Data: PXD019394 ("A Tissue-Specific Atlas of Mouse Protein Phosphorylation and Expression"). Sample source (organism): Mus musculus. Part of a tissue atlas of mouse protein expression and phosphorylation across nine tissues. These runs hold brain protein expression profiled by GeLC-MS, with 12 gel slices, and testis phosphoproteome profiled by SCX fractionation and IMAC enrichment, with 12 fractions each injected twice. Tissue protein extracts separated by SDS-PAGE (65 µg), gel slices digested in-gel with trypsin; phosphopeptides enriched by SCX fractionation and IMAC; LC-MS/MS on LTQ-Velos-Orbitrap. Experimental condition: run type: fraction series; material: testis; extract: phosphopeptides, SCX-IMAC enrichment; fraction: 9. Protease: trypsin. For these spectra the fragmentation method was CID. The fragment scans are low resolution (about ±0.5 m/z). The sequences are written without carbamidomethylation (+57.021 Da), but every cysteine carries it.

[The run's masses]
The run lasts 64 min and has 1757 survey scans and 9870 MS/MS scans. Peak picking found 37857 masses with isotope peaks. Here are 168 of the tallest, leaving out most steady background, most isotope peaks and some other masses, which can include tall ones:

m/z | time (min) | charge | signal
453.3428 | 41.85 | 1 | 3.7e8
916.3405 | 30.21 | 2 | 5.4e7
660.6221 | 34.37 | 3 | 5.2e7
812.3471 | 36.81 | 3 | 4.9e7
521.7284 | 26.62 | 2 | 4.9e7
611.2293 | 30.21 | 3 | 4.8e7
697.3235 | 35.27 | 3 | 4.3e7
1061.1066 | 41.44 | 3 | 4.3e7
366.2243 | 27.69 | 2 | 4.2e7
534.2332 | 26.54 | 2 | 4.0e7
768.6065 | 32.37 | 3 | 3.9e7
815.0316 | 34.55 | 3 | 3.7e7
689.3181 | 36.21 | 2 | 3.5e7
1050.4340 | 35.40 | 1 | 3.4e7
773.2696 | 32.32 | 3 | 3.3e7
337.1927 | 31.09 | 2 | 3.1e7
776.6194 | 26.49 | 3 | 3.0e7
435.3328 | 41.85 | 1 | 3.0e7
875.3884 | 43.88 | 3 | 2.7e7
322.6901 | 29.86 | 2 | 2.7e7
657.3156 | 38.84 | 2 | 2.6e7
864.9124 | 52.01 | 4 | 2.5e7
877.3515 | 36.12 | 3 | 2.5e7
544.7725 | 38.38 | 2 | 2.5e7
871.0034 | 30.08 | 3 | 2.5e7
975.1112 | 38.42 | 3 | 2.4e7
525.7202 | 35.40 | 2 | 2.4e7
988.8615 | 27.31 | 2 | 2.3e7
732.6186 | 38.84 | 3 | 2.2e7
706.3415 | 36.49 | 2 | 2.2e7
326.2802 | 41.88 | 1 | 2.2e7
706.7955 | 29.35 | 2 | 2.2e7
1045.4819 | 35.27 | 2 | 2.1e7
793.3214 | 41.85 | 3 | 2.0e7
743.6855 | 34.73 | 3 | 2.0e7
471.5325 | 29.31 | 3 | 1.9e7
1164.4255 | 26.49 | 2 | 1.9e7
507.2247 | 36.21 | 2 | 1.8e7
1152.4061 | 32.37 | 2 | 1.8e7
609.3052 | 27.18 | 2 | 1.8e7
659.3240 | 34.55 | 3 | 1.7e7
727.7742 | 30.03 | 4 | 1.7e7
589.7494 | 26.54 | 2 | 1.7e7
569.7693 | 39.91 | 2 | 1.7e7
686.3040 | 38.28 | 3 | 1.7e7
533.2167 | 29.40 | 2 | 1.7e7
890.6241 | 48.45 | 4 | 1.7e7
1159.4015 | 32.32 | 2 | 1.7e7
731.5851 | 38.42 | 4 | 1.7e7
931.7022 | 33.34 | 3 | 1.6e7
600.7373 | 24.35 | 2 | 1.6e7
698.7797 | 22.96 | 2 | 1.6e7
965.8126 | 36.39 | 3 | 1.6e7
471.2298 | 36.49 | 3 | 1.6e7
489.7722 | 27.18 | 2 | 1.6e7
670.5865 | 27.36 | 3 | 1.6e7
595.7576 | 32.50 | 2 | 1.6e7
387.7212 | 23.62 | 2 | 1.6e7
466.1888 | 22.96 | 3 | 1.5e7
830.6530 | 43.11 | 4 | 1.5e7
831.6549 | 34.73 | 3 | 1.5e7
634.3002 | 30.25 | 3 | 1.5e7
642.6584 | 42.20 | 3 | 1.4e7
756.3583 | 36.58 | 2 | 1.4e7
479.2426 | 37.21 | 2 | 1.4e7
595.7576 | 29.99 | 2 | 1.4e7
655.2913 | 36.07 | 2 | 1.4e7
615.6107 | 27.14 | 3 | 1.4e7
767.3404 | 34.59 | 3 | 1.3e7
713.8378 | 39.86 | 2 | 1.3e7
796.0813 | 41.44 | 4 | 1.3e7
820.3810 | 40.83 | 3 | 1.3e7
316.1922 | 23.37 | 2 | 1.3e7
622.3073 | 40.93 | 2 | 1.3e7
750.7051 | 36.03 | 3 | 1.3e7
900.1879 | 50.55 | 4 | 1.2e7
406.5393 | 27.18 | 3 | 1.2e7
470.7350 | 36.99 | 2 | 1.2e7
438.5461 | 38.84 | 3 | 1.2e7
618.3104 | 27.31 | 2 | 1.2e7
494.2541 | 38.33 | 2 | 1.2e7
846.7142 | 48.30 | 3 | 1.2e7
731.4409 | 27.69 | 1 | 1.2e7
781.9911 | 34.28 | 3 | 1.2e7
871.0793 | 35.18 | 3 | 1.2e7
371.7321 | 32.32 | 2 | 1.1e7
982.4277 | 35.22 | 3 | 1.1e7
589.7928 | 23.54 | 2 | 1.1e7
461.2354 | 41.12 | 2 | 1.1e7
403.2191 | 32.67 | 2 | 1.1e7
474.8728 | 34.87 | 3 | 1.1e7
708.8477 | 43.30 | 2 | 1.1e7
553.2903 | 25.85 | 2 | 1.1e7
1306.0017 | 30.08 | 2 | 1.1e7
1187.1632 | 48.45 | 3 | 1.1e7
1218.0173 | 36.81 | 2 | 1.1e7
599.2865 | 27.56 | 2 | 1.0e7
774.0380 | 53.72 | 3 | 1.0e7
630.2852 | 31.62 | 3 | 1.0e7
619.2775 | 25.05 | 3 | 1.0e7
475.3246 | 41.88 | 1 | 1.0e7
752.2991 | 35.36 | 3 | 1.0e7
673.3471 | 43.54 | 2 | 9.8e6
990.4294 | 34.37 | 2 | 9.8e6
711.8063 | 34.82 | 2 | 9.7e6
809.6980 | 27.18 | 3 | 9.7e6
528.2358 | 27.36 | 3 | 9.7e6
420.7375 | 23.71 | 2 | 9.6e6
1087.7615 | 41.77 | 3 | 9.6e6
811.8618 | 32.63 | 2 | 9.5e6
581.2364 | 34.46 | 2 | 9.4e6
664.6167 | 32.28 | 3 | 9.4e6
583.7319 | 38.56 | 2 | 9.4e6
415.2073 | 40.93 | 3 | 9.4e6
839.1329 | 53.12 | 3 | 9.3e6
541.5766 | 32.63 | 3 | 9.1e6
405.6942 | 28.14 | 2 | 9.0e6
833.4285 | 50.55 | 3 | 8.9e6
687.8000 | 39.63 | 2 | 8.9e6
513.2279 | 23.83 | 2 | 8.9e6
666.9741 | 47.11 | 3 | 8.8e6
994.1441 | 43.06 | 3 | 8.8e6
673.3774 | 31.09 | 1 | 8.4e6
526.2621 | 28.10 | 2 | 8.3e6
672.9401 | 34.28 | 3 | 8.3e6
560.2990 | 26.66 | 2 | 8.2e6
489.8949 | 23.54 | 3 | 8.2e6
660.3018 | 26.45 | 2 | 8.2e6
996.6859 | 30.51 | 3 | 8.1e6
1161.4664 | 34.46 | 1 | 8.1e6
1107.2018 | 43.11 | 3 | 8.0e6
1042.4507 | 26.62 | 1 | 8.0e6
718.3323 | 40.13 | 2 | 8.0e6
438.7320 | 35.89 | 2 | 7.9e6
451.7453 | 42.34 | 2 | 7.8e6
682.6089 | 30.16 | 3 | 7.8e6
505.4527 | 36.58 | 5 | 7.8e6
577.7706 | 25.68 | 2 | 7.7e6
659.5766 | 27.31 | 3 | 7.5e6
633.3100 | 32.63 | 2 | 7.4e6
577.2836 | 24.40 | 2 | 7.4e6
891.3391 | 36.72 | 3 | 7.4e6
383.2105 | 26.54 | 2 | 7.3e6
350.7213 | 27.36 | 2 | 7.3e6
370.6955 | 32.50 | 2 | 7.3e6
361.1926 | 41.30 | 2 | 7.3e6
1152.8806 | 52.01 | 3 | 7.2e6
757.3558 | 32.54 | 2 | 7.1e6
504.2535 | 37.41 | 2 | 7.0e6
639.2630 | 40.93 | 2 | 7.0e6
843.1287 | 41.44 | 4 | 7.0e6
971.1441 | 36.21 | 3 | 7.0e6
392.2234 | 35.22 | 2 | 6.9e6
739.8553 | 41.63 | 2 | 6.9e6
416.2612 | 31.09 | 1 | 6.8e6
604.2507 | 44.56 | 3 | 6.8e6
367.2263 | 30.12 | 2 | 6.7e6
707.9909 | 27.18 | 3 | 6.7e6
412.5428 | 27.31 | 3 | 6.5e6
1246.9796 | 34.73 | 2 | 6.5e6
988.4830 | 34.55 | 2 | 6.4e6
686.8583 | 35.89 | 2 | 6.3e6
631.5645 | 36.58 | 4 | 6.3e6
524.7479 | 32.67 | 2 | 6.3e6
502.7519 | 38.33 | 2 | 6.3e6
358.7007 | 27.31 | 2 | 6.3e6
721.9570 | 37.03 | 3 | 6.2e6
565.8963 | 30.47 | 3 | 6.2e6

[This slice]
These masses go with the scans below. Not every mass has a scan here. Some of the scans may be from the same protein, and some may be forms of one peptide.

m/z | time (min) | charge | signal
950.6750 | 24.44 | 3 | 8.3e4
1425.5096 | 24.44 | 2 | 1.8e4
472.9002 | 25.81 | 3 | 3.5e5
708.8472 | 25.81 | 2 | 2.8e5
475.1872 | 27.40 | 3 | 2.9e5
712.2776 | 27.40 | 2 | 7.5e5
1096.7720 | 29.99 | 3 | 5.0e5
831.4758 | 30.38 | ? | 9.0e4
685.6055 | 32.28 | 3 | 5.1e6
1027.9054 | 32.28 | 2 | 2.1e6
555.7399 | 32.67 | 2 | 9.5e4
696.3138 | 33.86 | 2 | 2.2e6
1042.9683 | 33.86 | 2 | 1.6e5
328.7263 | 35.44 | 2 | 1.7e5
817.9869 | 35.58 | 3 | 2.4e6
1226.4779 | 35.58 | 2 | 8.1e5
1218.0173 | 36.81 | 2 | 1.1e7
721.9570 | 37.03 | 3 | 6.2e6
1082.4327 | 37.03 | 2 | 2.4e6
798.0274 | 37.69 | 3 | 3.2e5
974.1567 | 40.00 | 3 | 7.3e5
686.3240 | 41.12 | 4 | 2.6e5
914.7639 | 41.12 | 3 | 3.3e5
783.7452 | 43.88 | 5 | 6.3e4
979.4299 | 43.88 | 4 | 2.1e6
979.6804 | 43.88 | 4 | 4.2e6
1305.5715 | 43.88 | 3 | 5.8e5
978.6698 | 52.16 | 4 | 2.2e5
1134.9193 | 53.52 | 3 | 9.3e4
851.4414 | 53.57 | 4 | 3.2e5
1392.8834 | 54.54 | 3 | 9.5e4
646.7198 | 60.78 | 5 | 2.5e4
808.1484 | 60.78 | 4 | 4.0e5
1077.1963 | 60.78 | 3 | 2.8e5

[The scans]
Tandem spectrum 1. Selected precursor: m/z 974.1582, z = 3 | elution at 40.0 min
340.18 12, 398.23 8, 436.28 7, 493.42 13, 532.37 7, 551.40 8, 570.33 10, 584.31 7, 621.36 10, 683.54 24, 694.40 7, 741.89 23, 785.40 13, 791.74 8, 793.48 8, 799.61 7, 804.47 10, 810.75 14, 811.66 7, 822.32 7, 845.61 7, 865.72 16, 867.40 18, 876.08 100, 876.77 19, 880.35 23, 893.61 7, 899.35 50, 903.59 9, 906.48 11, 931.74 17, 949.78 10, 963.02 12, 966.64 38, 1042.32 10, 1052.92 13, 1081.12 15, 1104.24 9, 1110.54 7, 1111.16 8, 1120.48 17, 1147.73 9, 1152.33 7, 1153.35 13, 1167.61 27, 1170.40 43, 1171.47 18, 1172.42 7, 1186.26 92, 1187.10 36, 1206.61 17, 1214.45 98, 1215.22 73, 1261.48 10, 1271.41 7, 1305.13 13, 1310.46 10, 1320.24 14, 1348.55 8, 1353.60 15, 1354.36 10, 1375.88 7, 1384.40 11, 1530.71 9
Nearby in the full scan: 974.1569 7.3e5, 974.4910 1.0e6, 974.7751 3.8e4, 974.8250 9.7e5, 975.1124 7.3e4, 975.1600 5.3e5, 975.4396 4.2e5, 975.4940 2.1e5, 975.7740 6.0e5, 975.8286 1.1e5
Best match: GPAGPIGPP(ox)GPAGQPGDKGEGGSP(ox)GLP(ox)GIAGPR [70%]
From: Collagen alpha-1(III) chain (Col3a1, P08121), if the peptide is right
Fragment matches:
m/z 493.42: b6 or b12^2
m/z 532.37: b7-H2O
m/z 570.33: y6
m/z 683.54: y7
m/z 741.89: y16^2
m/z 876.08: y19^2
m/z 880.35: y29^3
m/z 899.35: y30^3
m/z 966.64: y10
m/z 1052.92: y23^2
m/z 1081.12: y24^2
m/z 1167.61: y13
m/z 1170.40: b14
m/z 1171.47: b14 M+1
m/z 1186.26: y26^2
m/z 1214.45: y27^2
m/z 1261.48: b29^2
m/z 1271.41: y28^2
m/z 1348.55: y30^2
m/z 1353.60: y15

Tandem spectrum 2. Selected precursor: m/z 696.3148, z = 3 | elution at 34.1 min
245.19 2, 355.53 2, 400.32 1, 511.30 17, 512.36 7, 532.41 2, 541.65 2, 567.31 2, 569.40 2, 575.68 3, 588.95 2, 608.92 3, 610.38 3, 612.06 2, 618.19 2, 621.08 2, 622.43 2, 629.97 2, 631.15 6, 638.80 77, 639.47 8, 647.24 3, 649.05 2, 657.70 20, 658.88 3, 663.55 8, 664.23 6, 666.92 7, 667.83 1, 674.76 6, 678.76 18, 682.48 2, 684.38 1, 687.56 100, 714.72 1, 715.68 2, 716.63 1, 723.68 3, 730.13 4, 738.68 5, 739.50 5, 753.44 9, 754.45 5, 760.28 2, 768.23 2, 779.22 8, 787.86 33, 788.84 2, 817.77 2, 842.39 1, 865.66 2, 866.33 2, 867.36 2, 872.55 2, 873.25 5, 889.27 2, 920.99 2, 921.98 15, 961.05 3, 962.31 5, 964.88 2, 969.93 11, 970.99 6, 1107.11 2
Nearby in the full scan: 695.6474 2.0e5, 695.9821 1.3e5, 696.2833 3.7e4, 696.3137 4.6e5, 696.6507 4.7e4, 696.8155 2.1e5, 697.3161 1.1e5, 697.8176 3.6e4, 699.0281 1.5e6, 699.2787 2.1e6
Best match: YRS(ph)QSGEDESLNQPGPIK selected as M+2 [45%]; YRSQS(ph)GEDESLNQPGPIK selected as M+2 [35%]; YRSQSGEDES(ph)LNQPGPIK selected as M+2 [10%]
From: Peroxisomal ATPase PEX1 (Pex1, Q5BL07)
Fragment matches under the best match:
m/z 511.30: y5
m/z 512.36: y5 M+1
m/z 610.38: b10^2
m/z 639.47: y6
m/z 657.70: b11-H2O^2
m/z 666.92: b11^2
m/z 674.76: b12-H3PO4^2
m/z 738.68: b13-H3PO4^2
m/z 753.44: y7
m/z 754.45: y7 M+1
m/z 779.22: b13-H2O^2 or b13-NH3^2
m/z 787.86: b13^2
m/z 920.99: b17-H3PO4^2
m/z 969.93: b17^2

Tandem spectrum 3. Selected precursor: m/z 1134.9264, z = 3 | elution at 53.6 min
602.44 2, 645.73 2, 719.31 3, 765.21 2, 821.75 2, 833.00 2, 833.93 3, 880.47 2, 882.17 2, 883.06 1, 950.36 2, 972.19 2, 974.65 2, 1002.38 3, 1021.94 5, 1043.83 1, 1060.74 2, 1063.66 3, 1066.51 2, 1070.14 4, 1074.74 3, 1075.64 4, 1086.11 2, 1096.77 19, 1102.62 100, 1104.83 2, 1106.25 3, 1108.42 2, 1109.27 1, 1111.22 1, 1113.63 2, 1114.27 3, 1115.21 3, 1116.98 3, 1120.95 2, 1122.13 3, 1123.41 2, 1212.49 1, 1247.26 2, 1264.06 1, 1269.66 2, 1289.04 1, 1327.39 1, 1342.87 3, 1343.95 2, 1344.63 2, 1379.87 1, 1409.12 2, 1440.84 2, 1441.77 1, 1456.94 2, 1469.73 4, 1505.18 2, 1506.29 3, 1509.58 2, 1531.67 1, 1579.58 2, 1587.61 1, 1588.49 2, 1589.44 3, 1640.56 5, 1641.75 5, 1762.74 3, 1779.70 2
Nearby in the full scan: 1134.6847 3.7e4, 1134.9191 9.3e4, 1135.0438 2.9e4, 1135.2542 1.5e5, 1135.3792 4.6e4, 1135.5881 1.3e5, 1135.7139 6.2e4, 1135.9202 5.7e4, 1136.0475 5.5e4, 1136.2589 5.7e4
Best match: RAS(ph)AGPVPGAVVIAEGLHPSLPSPTGNSTPLGTSK [90%]
From: TBC1 domain family member 10B (Tbc1d10b, Q8BHL3)
Fragment matches:
m/z 719.31: b7
m/z 833.00: b18-H3PO4^2
m/z 1070.14: b22-H2O^2
m/z 1074.74: y22^2
m/z 1102.62: precursor-H3PO4^3
m/z 1342.87: y28^2
m/z 1506.29: b31^2
m/z 1640.56: y17
m/z 1641.75: y17 M+1
m/z 1762.74: b18

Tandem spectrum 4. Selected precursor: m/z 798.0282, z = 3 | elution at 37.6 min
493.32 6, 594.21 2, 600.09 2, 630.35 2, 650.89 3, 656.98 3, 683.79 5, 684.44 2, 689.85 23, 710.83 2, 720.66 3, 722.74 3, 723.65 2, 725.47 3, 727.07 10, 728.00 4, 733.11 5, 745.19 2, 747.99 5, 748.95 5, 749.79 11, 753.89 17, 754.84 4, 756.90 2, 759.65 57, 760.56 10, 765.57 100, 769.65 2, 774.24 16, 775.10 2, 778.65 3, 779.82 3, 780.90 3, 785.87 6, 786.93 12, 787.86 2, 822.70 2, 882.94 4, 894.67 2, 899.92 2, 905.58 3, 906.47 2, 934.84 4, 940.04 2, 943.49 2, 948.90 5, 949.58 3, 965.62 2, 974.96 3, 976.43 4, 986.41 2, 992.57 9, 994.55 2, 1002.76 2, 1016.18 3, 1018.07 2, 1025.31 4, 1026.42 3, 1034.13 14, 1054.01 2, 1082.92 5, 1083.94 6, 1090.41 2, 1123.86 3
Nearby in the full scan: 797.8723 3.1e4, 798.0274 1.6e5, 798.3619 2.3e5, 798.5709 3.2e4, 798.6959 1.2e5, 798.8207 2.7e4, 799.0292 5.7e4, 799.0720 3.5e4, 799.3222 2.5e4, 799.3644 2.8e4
Best match: NLT(ph)SSS(ph)LNDISDKPEKDQLK [40%]; NLT(ph)SS(ph)SLNDISDKPEKDQLK [25%]; NLTS(ph)SS(ph)LNDISDKPEKDQLK [10%]; NLTS(ph)S(ph)SLNDISDKPEKDQLK [10%]
From: Electrogenic sodium bicarbonate cotransporter 1 (Slc4a4, O88343)
Fragment matches under the best match:
m/z 650.89: y11^2
m/z 689.85: y18-H3PO4^3
m/z 905.58: y15^2
m/z 943.49: y17-H3PO4^2
m/z 992.57: y17^2
m/z 1018.07: b18-H3PO4^2
m/z 1034.13: y18-H3PO4^2

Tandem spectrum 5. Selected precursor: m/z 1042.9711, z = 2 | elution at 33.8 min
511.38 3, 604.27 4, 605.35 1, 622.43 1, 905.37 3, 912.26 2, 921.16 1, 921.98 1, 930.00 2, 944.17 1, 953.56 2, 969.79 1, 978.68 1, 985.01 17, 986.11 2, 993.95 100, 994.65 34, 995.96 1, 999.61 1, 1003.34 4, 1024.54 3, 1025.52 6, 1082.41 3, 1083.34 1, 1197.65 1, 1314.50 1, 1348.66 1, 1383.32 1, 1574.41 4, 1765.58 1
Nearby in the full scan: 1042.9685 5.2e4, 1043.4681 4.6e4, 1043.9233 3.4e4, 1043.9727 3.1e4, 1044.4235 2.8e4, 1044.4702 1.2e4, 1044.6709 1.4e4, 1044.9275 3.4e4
Best match: YRSQS(ph)GEDESLNQPGPIK [60%]; YRS(ph)QSGEDESLNQPGPIK [40%]
From: Peroxisomal ATPase PEX1 (Pex1, Q5BL07)
Fragment matches under the best match:
m/z 511.38: y5
m/z 604.27: b5-H3PO4
m/z 605.35: b5-H3PO4 M+1
m/z 905.37: b8-H3PO4
m/z 985.01: b8-H2O
m/z 993.95: precursor-H3PO4^2
m/z 1003.34: b8
m/z 1082.41: y10
m/z 1083.34: y10 M+1
m/z 1574.41: b13

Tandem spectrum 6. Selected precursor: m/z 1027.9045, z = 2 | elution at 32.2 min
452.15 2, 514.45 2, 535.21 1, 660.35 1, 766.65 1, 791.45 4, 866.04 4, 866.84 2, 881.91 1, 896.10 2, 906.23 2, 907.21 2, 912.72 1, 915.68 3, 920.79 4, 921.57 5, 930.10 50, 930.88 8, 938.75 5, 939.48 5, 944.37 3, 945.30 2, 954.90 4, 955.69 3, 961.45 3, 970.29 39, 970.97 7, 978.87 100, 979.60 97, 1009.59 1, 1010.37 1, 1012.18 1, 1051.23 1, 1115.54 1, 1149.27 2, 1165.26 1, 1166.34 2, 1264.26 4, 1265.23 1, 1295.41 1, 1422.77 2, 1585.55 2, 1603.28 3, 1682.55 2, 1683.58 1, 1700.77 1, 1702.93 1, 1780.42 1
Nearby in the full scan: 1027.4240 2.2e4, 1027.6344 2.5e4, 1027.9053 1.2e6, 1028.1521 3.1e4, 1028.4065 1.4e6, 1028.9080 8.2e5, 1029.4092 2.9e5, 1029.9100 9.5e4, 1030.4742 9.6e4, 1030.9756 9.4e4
Best match: S(ph)GKVT(ph)EEEEDMKQEQK [99%]
From: HIRA-interacting protein 3 (Hirip3, Q8BLH7)
Fragment matches:
m/z 452.15: b4
m/z 535.21: b5-H3PO4
m/z 660.35: y5
m/z 791.45: y6
m/z 944.37: y15^2
m/z 954.90: b15^2
m/z 978.87: precursor-H3PO4^2
m/z 1051.23: b9-H3PO4
m/z 1166.34: b10-H3PO4
m/z 1264.26: b10
m/z 1265.23: b10 M+1
m/z 1422.77: y11
m/z 1682.55: b14-H3PO4
m/z 1683.58: b14-H3PO4 M+1

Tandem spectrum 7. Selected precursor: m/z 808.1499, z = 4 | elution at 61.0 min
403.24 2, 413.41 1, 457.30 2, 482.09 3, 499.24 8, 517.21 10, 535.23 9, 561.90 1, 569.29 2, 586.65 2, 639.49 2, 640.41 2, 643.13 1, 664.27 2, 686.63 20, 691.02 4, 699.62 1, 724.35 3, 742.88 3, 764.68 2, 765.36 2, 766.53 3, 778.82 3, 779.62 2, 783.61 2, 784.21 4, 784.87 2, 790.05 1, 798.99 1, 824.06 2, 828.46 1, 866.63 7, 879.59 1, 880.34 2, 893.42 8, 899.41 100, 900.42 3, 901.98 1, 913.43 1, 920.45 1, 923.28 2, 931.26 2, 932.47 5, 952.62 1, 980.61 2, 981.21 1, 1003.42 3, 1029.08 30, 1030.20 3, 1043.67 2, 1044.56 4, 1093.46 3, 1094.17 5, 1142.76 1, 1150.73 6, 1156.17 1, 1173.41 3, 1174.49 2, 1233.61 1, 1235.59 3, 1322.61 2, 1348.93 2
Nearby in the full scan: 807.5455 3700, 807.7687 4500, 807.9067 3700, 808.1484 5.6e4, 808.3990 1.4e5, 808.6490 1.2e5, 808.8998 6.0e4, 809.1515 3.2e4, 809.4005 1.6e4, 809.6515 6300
Best match: GFGSSVPEGLIEPDSMASAASALHLLS(ph)PRPR [85%]; GFGSSVPEGLIEPDSMASAAS(ph)ALHLLSPRPR [10%]
From: Enhancer of mRNA-decapping protein 4 (Edc4, Q3UJB9) (or a close relative)
Fragment matches under the best match:
m/z 517.21: b6-H2O
m/z 535.23: b6
m/z 686.63: y19^3
m/z 899.41: y25^3
m/z 923.28: y17^2
m/z 1029.08: y19^2
m/z 1093.46: y20^2
m/z 1173.41: b12
m/z 1174.49: b12 M+1
m/z 1348.93: y26-H3PO4^2

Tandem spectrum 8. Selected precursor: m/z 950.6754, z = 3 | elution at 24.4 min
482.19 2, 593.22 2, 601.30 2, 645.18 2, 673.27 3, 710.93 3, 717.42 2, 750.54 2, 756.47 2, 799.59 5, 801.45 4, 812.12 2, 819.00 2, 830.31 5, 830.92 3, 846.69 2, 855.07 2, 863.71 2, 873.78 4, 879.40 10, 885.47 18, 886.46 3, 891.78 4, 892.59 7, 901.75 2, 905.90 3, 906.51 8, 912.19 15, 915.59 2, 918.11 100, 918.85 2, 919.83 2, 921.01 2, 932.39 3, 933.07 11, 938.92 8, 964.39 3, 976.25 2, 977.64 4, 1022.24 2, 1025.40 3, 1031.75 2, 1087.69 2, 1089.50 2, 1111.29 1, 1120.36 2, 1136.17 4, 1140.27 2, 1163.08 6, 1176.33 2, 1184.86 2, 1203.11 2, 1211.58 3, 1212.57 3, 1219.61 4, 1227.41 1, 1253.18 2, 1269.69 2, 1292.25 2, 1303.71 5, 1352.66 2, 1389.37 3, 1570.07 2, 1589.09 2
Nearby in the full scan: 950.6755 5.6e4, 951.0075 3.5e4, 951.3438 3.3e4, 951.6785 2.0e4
Best match: AKVEGSTGANCQEES(ph)EES(ph)GEES(ph)PAK [95%]
From: HIRA-interacting protein 3 (Hirip3, Q8BLH7)
Fragment matches:
m/z 482.19: y4
m/z 673.27: b7
m/z 710.93: y12-H3PO4^2
m/z 801.45: b9
m/z 830.31: b16-H3PO4^2
m/z 879.40: b16^2 or y14-H2O^2
m/z 918.11: precursor-H3PO4^3
m/z 964.39: y8
m/z 976.25: y16-H3PO4^2
m/z 1025.40: y16^2
m/z 1120.36: b20^2
m/z 1136.17: b21-H3PO4^2
m/z 1163.08: y21-H3PO4^2
m/z 1219.61: b22-H3PO4^2
m/z 1303.71: b24-H3PO4^2
m/z 1389.37: y11

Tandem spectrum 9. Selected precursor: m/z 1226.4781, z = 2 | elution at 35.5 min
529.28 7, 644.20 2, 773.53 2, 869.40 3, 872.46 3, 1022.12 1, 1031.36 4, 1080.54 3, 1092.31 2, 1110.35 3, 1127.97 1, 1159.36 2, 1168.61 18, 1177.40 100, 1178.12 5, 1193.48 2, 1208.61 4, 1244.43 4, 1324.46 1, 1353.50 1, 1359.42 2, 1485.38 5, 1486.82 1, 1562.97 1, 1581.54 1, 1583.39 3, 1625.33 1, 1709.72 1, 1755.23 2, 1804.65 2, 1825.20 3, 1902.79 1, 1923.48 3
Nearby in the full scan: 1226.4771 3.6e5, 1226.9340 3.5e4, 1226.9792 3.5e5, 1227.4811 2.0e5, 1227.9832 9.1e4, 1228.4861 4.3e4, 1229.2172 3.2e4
Best match: YEKEFGDGS(ph)DENEVEDQEPR [99%]
From: DnaJ homolog subfamily C member 21 (Dnajc21, E9Q8D0)
Fragment matches:
m/z 529.28: y4
m/z 644.20: y5
m/z 773.53: y6
m/z 869.40: b7
m/z 872.46: y7
m/z 1031.36: y18-H3PO4^2
m/z 1080.54: y18^2
m/z 1110.35: b10-H3PO4
m/z 1177.40: precursor-H3PO4^2
m/z 1244.43: y10
m/z 1353.50: b12-H3PO4
m/z 1359.42: y11
m/z 1485.38: y13-H3PO4
m/z 1581.54: b14-H3PO4
m/z 1583.39: y13
m/z 1804.65: y16-H3PO4
m/z 1923.48: b16

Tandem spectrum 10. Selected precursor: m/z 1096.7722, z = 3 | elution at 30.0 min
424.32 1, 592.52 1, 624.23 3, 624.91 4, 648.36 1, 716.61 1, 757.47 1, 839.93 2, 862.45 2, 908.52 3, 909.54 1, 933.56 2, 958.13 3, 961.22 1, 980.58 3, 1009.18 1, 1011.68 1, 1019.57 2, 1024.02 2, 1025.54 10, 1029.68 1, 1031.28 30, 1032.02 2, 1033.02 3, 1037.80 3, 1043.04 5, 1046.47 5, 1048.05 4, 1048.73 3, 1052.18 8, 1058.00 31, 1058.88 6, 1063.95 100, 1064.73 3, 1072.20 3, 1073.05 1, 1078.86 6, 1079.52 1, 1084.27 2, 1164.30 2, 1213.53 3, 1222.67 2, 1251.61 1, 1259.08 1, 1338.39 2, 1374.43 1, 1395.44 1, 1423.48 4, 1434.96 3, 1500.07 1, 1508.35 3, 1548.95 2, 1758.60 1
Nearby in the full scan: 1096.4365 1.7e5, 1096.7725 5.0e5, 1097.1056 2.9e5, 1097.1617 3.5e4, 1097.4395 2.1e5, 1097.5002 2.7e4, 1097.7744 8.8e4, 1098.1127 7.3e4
Best match: SGSLGSSNGDS(ph)DTEREVS(ph)DSQAGQNTKEER selected as M+1 [25%]; S(ph)GSLGSSNGDSDTEREVS(ph)DSQAGQNTKEER selected as M+1 [10%]; SGSLGSSNGDS(ph)DTEREVSDS(ph)QAGQNTKEER selected as M+1 [10%]; SGSLGSSNGDSDT(ph)EREVS(ph)DSQAGQNTKEER selected as M+1 [5%]
From: HIRA-interacting protein 3 (Hirip3, Q8BLH7), if the peptide is right
Fragment matches under the best match:
m/z 624.23: y11^2
m/z 862.45: b10
m/z 908.52: y16-H3PO4^2
m/z 1019.57: y27^3
m/z 1046.47: b12-H3PO4
m/z 1048.73: y28^3
m/z 1063.95: precursor-H3PO4^3
m/z 1213.53: y20^2
m/z 1423.48: y26-H3PO4^2
m/z 1508.35: b29-H3PO4^2

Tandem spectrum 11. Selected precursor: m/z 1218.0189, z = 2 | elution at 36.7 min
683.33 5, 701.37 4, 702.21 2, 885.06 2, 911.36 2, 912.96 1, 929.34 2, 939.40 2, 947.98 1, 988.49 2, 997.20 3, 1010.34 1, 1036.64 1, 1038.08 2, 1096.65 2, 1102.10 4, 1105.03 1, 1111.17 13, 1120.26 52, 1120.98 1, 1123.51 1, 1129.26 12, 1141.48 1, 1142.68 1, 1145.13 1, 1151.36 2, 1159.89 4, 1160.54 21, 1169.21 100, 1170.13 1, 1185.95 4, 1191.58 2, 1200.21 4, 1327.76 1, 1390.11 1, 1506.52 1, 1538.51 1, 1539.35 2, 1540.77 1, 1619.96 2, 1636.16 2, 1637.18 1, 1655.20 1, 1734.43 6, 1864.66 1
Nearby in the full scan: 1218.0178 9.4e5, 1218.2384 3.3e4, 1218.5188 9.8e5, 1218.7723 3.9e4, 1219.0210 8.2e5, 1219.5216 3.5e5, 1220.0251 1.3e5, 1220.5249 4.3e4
Best match: GSAEGS(ph)S(ph)DEEGKLVIDEPAKEK [50%]; GS(ph)AEGSS(ph)DEEGKLVIDEPAKEK [30%]; GS(ph)AEGS(ph)SDEEGKLVIDEPAKEK [5%]
From: Hepatoma-derived growth factor (Hdgf, P51859)
Fragment matches under the best match:
m/z 683.33: y6-H2O
m/z 701.37: y6
m/z 702.21: y6 M+1
m/z 997.20: y18-H3PO4^2
m/z 1169.21: precursor-H3PO4^2
m/z 1734.43: b16

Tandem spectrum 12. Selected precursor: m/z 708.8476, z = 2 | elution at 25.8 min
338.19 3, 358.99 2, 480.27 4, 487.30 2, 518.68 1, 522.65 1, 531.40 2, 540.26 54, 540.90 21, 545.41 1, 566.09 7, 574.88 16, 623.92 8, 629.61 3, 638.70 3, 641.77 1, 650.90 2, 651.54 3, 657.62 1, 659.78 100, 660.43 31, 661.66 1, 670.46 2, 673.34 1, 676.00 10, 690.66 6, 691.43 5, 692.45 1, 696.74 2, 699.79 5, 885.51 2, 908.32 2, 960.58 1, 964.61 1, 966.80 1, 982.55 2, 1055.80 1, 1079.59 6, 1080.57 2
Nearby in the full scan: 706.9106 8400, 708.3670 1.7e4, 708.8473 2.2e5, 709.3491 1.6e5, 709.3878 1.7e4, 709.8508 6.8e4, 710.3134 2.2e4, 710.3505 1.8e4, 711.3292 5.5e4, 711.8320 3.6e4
Best match: AVS(ph)PPPTAEKPSR [99%]
From: DNA polymerase lambda (Poll, Q9QXE2)
Fragment matches:
m/z 338.19: b3
m/z 487.30: y4
m/z 531.40: b6-H3PO4
m/z 540.26: y10^2
m/z 574.88: y11-H3PO4^2
m/z 623.92: y11^2
m/z 659.78: precursor-H3PO4^2
m/z 699.79: precursor-H2O^2
m/z 960.58: b10-H3PO4
m/z 1079.59: y10
m/z 1080.57: y10 M+1

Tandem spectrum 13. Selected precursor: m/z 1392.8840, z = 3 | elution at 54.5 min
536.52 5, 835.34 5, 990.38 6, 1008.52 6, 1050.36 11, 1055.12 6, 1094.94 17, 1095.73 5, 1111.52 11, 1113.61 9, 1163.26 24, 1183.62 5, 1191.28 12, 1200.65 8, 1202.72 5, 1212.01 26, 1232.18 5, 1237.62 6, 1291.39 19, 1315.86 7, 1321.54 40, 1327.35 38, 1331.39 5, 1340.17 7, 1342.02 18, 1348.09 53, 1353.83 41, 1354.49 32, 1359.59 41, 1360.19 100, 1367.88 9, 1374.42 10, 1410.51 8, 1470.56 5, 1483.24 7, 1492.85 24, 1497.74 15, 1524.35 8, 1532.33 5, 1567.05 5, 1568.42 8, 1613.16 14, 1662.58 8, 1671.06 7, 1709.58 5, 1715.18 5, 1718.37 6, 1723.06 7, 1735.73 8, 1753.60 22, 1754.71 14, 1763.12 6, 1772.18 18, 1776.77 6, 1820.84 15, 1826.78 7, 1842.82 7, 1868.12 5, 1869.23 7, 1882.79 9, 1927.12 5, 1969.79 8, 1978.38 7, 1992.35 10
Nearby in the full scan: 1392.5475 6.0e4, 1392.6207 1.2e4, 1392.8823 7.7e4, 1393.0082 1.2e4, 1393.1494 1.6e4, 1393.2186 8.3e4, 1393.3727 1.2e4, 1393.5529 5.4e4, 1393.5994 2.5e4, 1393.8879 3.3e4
Best match: WKAEQSHEDS(ph)SS(ph)EDSDVETDGQASGGSDSGDWIFTIR selected as M+1 [15%]; WKAEQSHEDS(ph)S(ph)SEDSDVETDGQASGGSDSGDWIFTIR selected as M+1 [15%]; WKAEQSHEDSS(ph)S(ph)EDSDVETDGQASGGSDSGDWIFTIR selected as M+1 [15%]; WKAEQSHEDS(ph)SSEDS(ph)DVETDGQASGGSDSGDWIFTIR selected as M+1 [10%]
From: Serine/threonine-protein kinase 24 (Stk24, Q99KH8), if the peptide is right
Fragment matches under the best match:
m/z 536.52: y4
m/z 835.34: y6
m/z 1050.36: y20^2
m/z 1055.12: b18-H3PO4^2
m/z 1111.52: b9
m/z 1163.26: b20-H3PO4^2
m/z 1200.65: y23^2
m/z 1212.01: b20^2
m/z 1291.39: b23-H3PO4^2 or b35-NH3^3
m/z 1340.17: b23^2
m/z 1353.83: y12
m/z 1360.19: precursor-H3PO4^3
m/z 1374.42: b24-H2O^2
m/z 1410.51: y13
m/z 1492.85: b28-H3PO4^2
m/z 1497.74: y14
m/z 1524.35: y28-H2O^2
m/z 1671.06: b31^2
m/z 1718.37: y32-H3PO4^2
m/z 1735.73: y17-H2O
m/z 1753.60: y17
m/z 1754.71: y17 M+1
m/z 1776.77: b14
m/z 1820.84: b33^2
m/z 1969.79: y19
m/z 1992.35: b36-H2O^2

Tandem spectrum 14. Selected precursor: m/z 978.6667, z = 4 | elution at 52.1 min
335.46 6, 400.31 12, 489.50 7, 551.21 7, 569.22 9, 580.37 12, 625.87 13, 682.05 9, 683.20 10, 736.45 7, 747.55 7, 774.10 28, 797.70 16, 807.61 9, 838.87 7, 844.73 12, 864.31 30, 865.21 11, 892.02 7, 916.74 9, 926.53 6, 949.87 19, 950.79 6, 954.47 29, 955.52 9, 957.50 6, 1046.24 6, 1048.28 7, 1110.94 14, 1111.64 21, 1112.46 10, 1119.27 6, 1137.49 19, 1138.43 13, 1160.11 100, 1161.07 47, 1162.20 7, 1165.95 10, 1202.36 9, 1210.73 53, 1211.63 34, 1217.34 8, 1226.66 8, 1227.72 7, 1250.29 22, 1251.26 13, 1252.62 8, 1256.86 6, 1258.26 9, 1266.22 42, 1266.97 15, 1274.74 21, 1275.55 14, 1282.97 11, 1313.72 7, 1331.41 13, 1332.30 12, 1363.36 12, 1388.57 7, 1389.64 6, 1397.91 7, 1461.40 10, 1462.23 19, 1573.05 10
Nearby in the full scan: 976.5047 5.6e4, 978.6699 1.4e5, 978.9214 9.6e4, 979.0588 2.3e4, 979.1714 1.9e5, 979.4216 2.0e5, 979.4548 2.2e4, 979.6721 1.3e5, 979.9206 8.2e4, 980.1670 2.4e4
Best match: (pyro)-QQEHSAAELCLLETPSDITCHMEEEPGS(ph)PGDPKR [85%]
From: Chromatin assembly factor 1 subunit A (Chaf1a, Q9QWF0)
Fragment matches:
m/z 335.46: y6^2
m/z 400.31: y3
m/z 489.50: b9^2
m/z 569.22: b10^2
m/z 625.87: b11^2
m/z 797.70: b14^2
m/z 807.61: y21^3
m/z 864.31: b8
m/z 865.21: b8 M+1
m/z 954.47: precursor-H3PO4^4
m/z 1110.94: y20-H3PO4^2
m/z 1111.64: y19^2
m/z 1137.49: b10
m/z 1138.43: b10 M+1
m/z 1160.11: y20^2
m/z 1202.36: b21^2
m/z 1210.73: y21^2
m/z 1250.29: b11
m/z 1251.26: b11 M+1
m/z 1266.22: y22-H2O^2
m/z 1331.41: y23^2
m/z 1363.36: b12
m/z 1461.40: b25^2
m/z 1573.05: b28-H3PO4^2

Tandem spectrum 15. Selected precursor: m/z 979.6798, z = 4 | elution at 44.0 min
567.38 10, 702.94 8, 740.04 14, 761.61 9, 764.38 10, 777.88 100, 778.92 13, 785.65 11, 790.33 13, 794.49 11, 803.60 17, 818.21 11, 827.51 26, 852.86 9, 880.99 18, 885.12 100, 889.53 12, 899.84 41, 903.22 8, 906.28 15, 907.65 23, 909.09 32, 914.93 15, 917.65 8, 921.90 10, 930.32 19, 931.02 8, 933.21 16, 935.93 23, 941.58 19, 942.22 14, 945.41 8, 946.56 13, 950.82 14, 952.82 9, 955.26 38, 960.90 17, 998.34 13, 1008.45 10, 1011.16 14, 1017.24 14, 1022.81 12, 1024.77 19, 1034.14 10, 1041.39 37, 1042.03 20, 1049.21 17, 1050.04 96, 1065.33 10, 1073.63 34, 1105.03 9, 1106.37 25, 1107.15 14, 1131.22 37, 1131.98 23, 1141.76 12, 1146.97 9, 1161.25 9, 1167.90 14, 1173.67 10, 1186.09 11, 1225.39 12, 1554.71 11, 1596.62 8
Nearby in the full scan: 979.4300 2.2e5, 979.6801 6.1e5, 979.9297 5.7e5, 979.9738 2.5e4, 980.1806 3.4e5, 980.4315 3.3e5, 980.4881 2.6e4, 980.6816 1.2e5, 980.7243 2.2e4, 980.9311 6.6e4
Best match: ELSSGQDVAHS(ph)PQESALCGLDVPGGEAAADGGHCLSQK selected as M+1 [40%]; ELSS(ph)GQDVAHSPQESALCGLDVPGGEAAADGGHCLSQK selected as M+1 [20%]; ELS(ph)SGQDVAHSPQESALCGLDVPGGEAAADGGHCLSQK selected as M+1 [20%]; ELSSGQDVAHSPQES(ph)ALCGLDVPGGEAAADGGHCLSQK selected as M+1 [10%]
From: RNA N(6)-adenosine-methyltransferase METTL16 (Mettl16, Q9CQG2)
Fragment matches under the best match:
m/z 777.88: y16^2
m/z 803.60: b16-H3PO4^2
m/z 827.51: y17^2
m/z 885.12: y18^2
m/z 909.09: b17^2 or y27^3
m/z 941.58: y19^2
m/z 955.26: precursor-H3PO4^4
m/z 1008.45: b19-H2O^2
m/z 1050.04: y21^2
m/z 1073.63: b20^2
m/z 1106.37: y22^2
m/z 1131.22: b21^2
m/z 1554.71: y16

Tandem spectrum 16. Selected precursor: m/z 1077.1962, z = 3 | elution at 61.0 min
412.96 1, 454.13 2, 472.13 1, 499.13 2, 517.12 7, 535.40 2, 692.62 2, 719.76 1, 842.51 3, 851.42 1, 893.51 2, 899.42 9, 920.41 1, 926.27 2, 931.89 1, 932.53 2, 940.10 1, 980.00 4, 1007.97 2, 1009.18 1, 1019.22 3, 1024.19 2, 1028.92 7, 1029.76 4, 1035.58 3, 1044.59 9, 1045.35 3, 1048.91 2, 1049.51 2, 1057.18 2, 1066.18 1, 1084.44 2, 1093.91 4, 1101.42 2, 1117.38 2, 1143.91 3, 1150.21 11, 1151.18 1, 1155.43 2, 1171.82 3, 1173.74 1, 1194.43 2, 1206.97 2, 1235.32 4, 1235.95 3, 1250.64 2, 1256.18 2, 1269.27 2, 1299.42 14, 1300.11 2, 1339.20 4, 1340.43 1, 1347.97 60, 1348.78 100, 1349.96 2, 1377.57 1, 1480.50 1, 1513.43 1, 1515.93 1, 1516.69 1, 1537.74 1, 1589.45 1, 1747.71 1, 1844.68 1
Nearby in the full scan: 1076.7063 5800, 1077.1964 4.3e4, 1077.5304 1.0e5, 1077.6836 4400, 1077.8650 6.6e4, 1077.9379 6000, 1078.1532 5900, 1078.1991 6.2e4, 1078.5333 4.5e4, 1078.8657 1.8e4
The same neutral mass as scan 7, in a different charge state and at about the same time. The peaks in common include scan 7's b6, y19^2, y20^2 and y25^3.
Best match: GFGSSVPEGLIEPDSMASAASALHLLS(ph)PRPR [65%]; GFGSSVPEGLIEPDSMASAAS(ph)ALHLLSPRPR [10%]; GFGSSVPEGLIEPDS(ph)MASAASALHLLSPRPR [10%]; GFGSSVPEGLIEPDSMAS(ph)AASALHLLSPRPR [5%]
From: Enhancer of mRNA-decapping protein 4 (Edc4, Q3UJB9) (or a close relative)
Fragment matches under the best match:
m/z 517.12: b6-H2O
m/z 535.40: b6
m/z 899.42: y25^3
m/z 980.00: y19-H3PO4^2
m/z 1019.22: b30^3
m/z 1028.92: y19^2
m/z 1093.91: y20^2
m/z 1101.42: y21-H3PO4^2
m/z 1150.21: y21^2
m/z 1155.43: b12-H2O
m/z 1235.32: y23^2
m/z 1299.42: y25-H3PO4^2 or y24^2
m/z 1339.20: y25-H2O^2
m/z 1347.97: y25^2

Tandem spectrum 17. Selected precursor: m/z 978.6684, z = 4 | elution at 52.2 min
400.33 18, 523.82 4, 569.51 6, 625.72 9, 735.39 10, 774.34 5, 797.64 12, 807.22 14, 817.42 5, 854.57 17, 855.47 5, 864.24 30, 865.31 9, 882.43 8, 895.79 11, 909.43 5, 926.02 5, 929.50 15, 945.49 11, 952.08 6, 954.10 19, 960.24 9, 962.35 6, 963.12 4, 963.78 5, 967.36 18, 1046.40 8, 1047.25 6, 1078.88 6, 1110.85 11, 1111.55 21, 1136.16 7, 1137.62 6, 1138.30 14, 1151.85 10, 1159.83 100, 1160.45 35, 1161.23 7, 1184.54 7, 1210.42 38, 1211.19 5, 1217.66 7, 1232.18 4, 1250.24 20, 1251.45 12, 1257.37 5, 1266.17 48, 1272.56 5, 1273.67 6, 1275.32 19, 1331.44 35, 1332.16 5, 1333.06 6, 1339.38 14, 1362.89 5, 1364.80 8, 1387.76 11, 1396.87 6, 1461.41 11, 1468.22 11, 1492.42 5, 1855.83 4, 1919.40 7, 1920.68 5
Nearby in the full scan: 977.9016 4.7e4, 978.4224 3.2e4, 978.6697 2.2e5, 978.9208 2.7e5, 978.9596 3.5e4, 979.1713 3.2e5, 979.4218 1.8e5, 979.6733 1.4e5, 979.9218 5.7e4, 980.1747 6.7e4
The same precursor as scan 14 and at about the same time. The peaks in common include scan 14's b14^2, b25^2, y3, y19^2, y20^2, y21^2, y21^3 and y23^2.
Best match: (pyro)-QQEHSAAELCLLETPSDITCHMEEEPGS(ph)PGDPKR [98%]
From: Chromatin assembly factor 1 subunit A (Chaf1a, Q9QWF0)
Fragment matches:
m/z 400.33: y3
m/z 625.72: b11^2
m/z 735.39: b7 or y19-H2O^3
m/z 774.34: y14-H3PO4^2
m/z 797.64: b14^2
m/z 807.22: y21^3
m/z 854.57: y15-H3PO4^2
m/z 864.24: b8
m/z 865.31: b8 M+1
m/z 960.24: b9-NH3
m/z 1111.55: y19^2
m/z 1136.16: y30^3
m/z 1137.62: b10
m/z 1159.83: y20^2
m/z 1210.42: y21^2
m/z 1250.24: b11
m/z 1266.17: y22-H2O^2
m/z 1275.32: y22^2
m/z 1331.44: y23^2
m/z 1339.38: y24-H3PO4^2
m/z 1396.87: b24^2
m/z 1461.41: b25^2
m/z 1468.22: y25^2
m/z 1492.42: b13

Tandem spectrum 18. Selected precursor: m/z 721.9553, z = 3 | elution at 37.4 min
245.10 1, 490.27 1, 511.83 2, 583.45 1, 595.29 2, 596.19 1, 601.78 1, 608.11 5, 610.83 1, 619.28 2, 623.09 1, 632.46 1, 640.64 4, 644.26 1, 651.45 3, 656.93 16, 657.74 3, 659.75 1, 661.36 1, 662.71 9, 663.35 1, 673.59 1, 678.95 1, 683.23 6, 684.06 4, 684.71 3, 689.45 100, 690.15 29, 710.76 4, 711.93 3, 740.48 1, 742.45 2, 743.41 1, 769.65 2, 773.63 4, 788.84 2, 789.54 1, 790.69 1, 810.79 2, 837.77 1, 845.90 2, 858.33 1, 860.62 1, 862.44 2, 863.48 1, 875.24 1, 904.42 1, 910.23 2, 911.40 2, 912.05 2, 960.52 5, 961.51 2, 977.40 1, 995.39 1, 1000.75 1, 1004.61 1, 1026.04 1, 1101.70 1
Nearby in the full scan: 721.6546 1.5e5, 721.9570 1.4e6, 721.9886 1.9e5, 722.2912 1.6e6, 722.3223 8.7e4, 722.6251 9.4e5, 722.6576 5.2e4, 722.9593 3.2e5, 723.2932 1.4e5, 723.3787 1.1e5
Best match: IMGFHRPGS(ph)GS(ph)EEENQTK [99%]
From: Guided entry of tail-anchored proteins factor CAMLG (Camlg, P49070)
Fragment matches:
m/z 595.29: b11-H3PO4^2
m/z 608.11: y16-H3PO4^3
m/z 662.71: y12-H3PO4^2
m/z 689.45: precursor-H3PO4^3
m/z 742.45: b6
m/z 743.41: b6 M+1
m/z 773.63: b13^2
m/z 910.23: b16-H3PO4^2

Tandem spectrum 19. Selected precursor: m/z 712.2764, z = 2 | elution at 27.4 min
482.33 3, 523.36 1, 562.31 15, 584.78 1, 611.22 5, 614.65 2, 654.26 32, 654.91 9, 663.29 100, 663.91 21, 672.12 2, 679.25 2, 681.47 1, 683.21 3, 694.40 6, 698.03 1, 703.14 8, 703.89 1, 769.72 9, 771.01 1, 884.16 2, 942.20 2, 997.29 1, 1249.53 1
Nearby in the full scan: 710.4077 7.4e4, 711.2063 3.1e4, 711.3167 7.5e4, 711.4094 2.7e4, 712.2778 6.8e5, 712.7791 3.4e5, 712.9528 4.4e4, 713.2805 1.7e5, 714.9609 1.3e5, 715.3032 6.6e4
Best match: SDGS(ph)LDDGDGIHR [98%]
From: Serine incorporator 1 (Serinc1, Q9QZI8)
Fragment matches:
m/z 482.33: y4
m/z 562.31: y11-H3PO4^2
m/z 611.22: y11^2
m/z 654.26: y6
m/z 654.91: b6
m/z 663.29: precursor-H3PO4^2
m/z 672.12: b7-H3PO4
m/z 703.14: precursor-H2O^2
m/z 884.16: y8
m/z 942.20: b9

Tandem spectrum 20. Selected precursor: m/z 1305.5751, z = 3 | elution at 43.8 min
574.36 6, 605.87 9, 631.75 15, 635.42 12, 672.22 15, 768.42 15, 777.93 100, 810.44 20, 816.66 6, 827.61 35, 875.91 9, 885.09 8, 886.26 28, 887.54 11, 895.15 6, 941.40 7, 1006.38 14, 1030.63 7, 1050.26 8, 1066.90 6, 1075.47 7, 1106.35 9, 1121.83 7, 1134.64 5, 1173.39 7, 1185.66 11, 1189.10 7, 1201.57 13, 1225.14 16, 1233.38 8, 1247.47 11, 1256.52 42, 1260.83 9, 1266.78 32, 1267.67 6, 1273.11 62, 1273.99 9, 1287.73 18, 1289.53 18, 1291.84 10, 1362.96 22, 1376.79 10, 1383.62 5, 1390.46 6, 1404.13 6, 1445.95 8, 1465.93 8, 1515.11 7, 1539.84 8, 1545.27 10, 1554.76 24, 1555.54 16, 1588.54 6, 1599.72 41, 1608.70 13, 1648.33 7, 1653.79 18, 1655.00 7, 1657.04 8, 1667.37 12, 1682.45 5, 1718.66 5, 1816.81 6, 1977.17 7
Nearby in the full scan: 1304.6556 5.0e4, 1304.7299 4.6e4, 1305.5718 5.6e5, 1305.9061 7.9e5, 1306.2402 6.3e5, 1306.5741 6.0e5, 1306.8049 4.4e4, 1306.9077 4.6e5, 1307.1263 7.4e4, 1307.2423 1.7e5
Best match: ELSSGQDVAHS(ph)PQESALCGLDVPGGEAAADGGHCLSQK [85%]
From: RNA N(6)-adenosine-methyltransferase METTL16 (Mettl16, Q9CQG2)
Fragment matches:
m/z 574.36: a6
m/z 635.42: y5
m/z 777.93: y16^2
m/z 827.61: y17^2
m/z 885.09: y18^2
m/z 887.54: b9
m/z 941.40: y19^2
m/z 1050.26: y21^2
m/z 1066.90: y31^3
m/z 1106.35: y22^2
m/z 1185.66: y24^2
m/z 1225.14: y36^3
m/z 1273.11: precursor-H3PO4^3
m/z 1362.96: y27^2
m/z 1383.62: y14-NH3
m/z 1445.95: y28^2
m/z 1465.93: y29-H3PO4^2
m/z 1554.76: y16
m/z 1599.72: y31^2
m/z 1648.33: y32-H2O^2
m/z 1653.79: y17
m/z 1657.04: y32^2
m/z 1816.81: b17

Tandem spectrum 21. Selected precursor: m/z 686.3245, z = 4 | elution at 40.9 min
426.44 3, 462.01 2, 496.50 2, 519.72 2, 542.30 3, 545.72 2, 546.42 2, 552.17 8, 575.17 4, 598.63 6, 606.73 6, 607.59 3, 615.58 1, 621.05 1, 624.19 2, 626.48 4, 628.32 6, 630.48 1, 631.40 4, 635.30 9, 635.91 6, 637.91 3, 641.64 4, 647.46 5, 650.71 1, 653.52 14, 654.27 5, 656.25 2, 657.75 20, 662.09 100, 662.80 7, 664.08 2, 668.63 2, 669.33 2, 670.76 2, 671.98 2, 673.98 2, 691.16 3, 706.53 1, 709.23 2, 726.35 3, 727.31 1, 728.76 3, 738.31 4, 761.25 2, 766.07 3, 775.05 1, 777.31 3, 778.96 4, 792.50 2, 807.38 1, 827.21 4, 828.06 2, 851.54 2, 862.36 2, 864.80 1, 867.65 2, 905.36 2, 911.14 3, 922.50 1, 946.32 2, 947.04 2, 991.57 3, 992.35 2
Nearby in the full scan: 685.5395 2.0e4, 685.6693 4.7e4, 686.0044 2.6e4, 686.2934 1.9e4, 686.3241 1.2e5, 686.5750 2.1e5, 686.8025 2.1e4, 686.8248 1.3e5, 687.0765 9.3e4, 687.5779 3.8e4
Best match: AADRLPNLAS(ph)PSAEGPPRPS(ph)PGTAPR [90%]; AADRLPNLAS(ph)PSAEGPPRPSPGT(ph)APR [5%]
From: Target of Myb1 membrane trafficking protein (Tom1, O88746)
Fragment matches under the best match:
m/z 496.50: b10-H3PO4^2
m/z 552.17: y16^3
m/z 635.30: y12^2
m/z 662.09: precursor-H3PO4^4
m/z 738.31: b7
m/z 851.54: b8
m/z 862.36: y8
m/z 911.14: y17^2
m/z 991.57: b10-H3PO4

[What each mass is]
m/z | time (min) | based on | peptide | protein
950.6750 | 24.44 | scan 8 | AKVEGSTGANCQEES(ph)EES(ph)GEES(ph)PAK | Hirip3
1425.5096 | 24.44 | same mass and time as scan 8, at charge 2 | AKVEGSTGANCQEES(ph)EES(ph)GEES(ph)PAK | Hirip3
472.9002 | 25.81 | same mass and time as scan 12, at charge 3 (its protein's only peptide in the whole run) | AVS(ph)PPPTAEKPSR | Poll (rests on one peptide)
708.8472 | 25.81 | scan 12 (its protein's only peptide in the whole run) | AVS(ph)PPPTAEKPSR | Poll (rests on one peptide)
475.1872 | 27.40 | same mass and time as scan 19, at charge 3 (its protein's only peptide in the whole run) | SDGS(ph)LDDGDGIHR | Serinc1 (rests on one peptide)
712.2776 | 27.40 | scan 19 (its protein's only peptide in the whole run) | SDGS(ph)LDDGDGIHR | Serinc1 (rests on one peptide)
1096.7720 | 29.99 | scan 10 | SGSLGSSNGDS(ph)DTEREVS(ph)DSQAGQNTKEER selected as M+1 (only a guess) | Hirip3, if the peptide is right
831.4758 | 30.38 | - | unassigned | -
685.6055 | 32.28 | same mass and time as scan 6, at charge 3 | S(ph)GKVT(ph)EEEEDMKQEQK | Hirip3
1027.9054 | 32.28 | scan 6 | S(ph)GKVT(ph)EEEEDMKQEQK | Hirip3
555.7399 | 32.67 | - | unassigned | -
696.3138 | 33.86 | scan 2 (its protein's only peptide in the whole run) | YRS(ph)QSGEDESLNQPGPIK selected as M+2 (site uncertain) | Pex1 (rests on one peptide)
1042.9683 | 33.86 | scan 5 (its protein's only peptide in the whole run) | YRSQS(ph)GEDESLNQPGPIK (site uncertain) | Pex1 (rests on one peptide)
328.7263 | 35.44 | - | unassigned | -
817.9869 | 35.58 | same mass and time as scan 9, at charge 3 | YEKEFGDGS(ph)DENEVEDQEPR | Dnajc21
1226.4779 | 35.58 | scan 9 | YEKEFGDGS(ph)DENEVEDQEPR | Dnajc21
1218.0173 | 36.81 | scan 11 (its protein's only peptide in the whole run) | GSAEGS(ph)S(ph)DEEGKLVIDEPAKEK (site uncertain) | Hdgf (rests on one peptide)
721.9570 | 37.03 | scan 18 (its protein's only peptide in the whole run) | IMGFHRPGS(ph)GS(ph)EEENQTK | Camlg (rests on one peptide)
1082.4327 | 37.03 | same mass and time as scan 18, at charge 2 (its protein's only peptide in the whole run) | IMGFHRPGS(ph)GS(ph)EEENQTK | Camlg (rests on one peptide)
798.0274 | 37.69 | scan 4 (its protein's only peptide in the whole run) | NLT(ph)SSS(ph)LNDISDKPEKDQLK (site uncertain) | Slc4a4 (rests on one peptide)
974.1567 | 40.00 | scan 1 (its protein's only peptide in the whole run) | GPAGPIGPP(ox)GPAGQPGDKGEGGSP(ox)GLP(ox)GIAGPR (uncertain) | Col3a1, if the peptide is right (rests on one peptide)
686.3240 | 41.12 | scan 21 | AADRLPNLAS(ph)PSAEGPPRPS(ph)PGTAPR (site uncertain) | Tom1
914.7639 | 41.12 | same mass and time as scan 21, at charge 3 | AADRLPNLAS(ph)PSAEGPPRPS(ph)PGTAPR (site uncertain) | Tom1
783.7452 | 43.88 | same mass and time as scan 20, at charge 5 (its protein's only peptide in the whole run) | ELSSGQDVAHS(ph)PQESALCGLDVPGGEAAADGGHCLSQK | Mettl16 (rests on one peptide)
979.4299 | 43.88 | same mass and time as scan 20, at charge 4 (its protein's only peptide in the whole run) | ELSSGQDVAHS(ph)PQESALCGLDVPGGEAAADGGHCLSQK | Mettl16 (rests on one peptide)
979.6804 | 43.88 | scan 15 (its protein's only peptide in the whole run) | ELSSGQDVAHS(ph)PQESALCGLDVPGGEAAADGGHCLSQK selected as M+1 (site uncertain) | Mettl16 (rests on one peptide)
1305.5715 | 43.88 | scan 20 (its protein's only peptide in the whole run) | ELSSGQDVAHS(ph)PQESALCGLDVPGGEAAADGGHCLSQK | Mettl16 (rests on one peptide)
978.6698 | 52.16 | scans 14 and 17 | (pyro)-QQEHSAAELCLLETPSDITCHMEEEPGS(ph)PGDPKR | Chaf1a
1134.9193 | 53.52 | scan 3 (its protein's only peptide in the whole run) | RAS(ph)AGPVPGAVVIAEGLHPSLPSPTGNSTPLGTSK | Tbc1d10b (rests on one peptide)
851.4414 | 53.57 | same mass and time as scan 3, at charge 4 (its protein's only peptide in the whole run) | RAS(ph)AGPVPGAVVIAEGLHPSLPSPTGNSTPLGTSK | Tbc1d10b (rests on one peptide)
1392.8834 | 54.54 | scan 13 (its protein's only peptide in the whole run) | WKAEQSHEDS(ph)SS(ph)EDSDVETDGQASGGSDSGDWIFTIR selected as M+1 (only a guess) | Stk24, if the peptide is right (rests on one peptide)
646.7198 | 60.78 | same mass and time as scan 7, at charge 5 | GFGSSVPEGLIEPDSMASAASALHLLS(ph)PRPR (site uncertain) | Edc4 (or a close relative)
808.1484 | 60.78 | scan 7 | GFGSSVPEGLIEPDSMASAASALHLLS(ph)PRPR (site uncertain) | Edc4 (or a close relative)
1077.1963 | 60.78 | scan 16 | GFGSSVPEGLIEPDSMASAASALHLLS(ph)PRPR (site uncertain) | Edc4 (or a close relative)

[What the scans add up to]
- Scans 6 and 8: 2 peptides of HIRA-interacting protein 3 (Hirip3, Q8BLH7). These scans cover residues 163-178 and 217-241 of its 601 residues. Scan 10 may belong here too.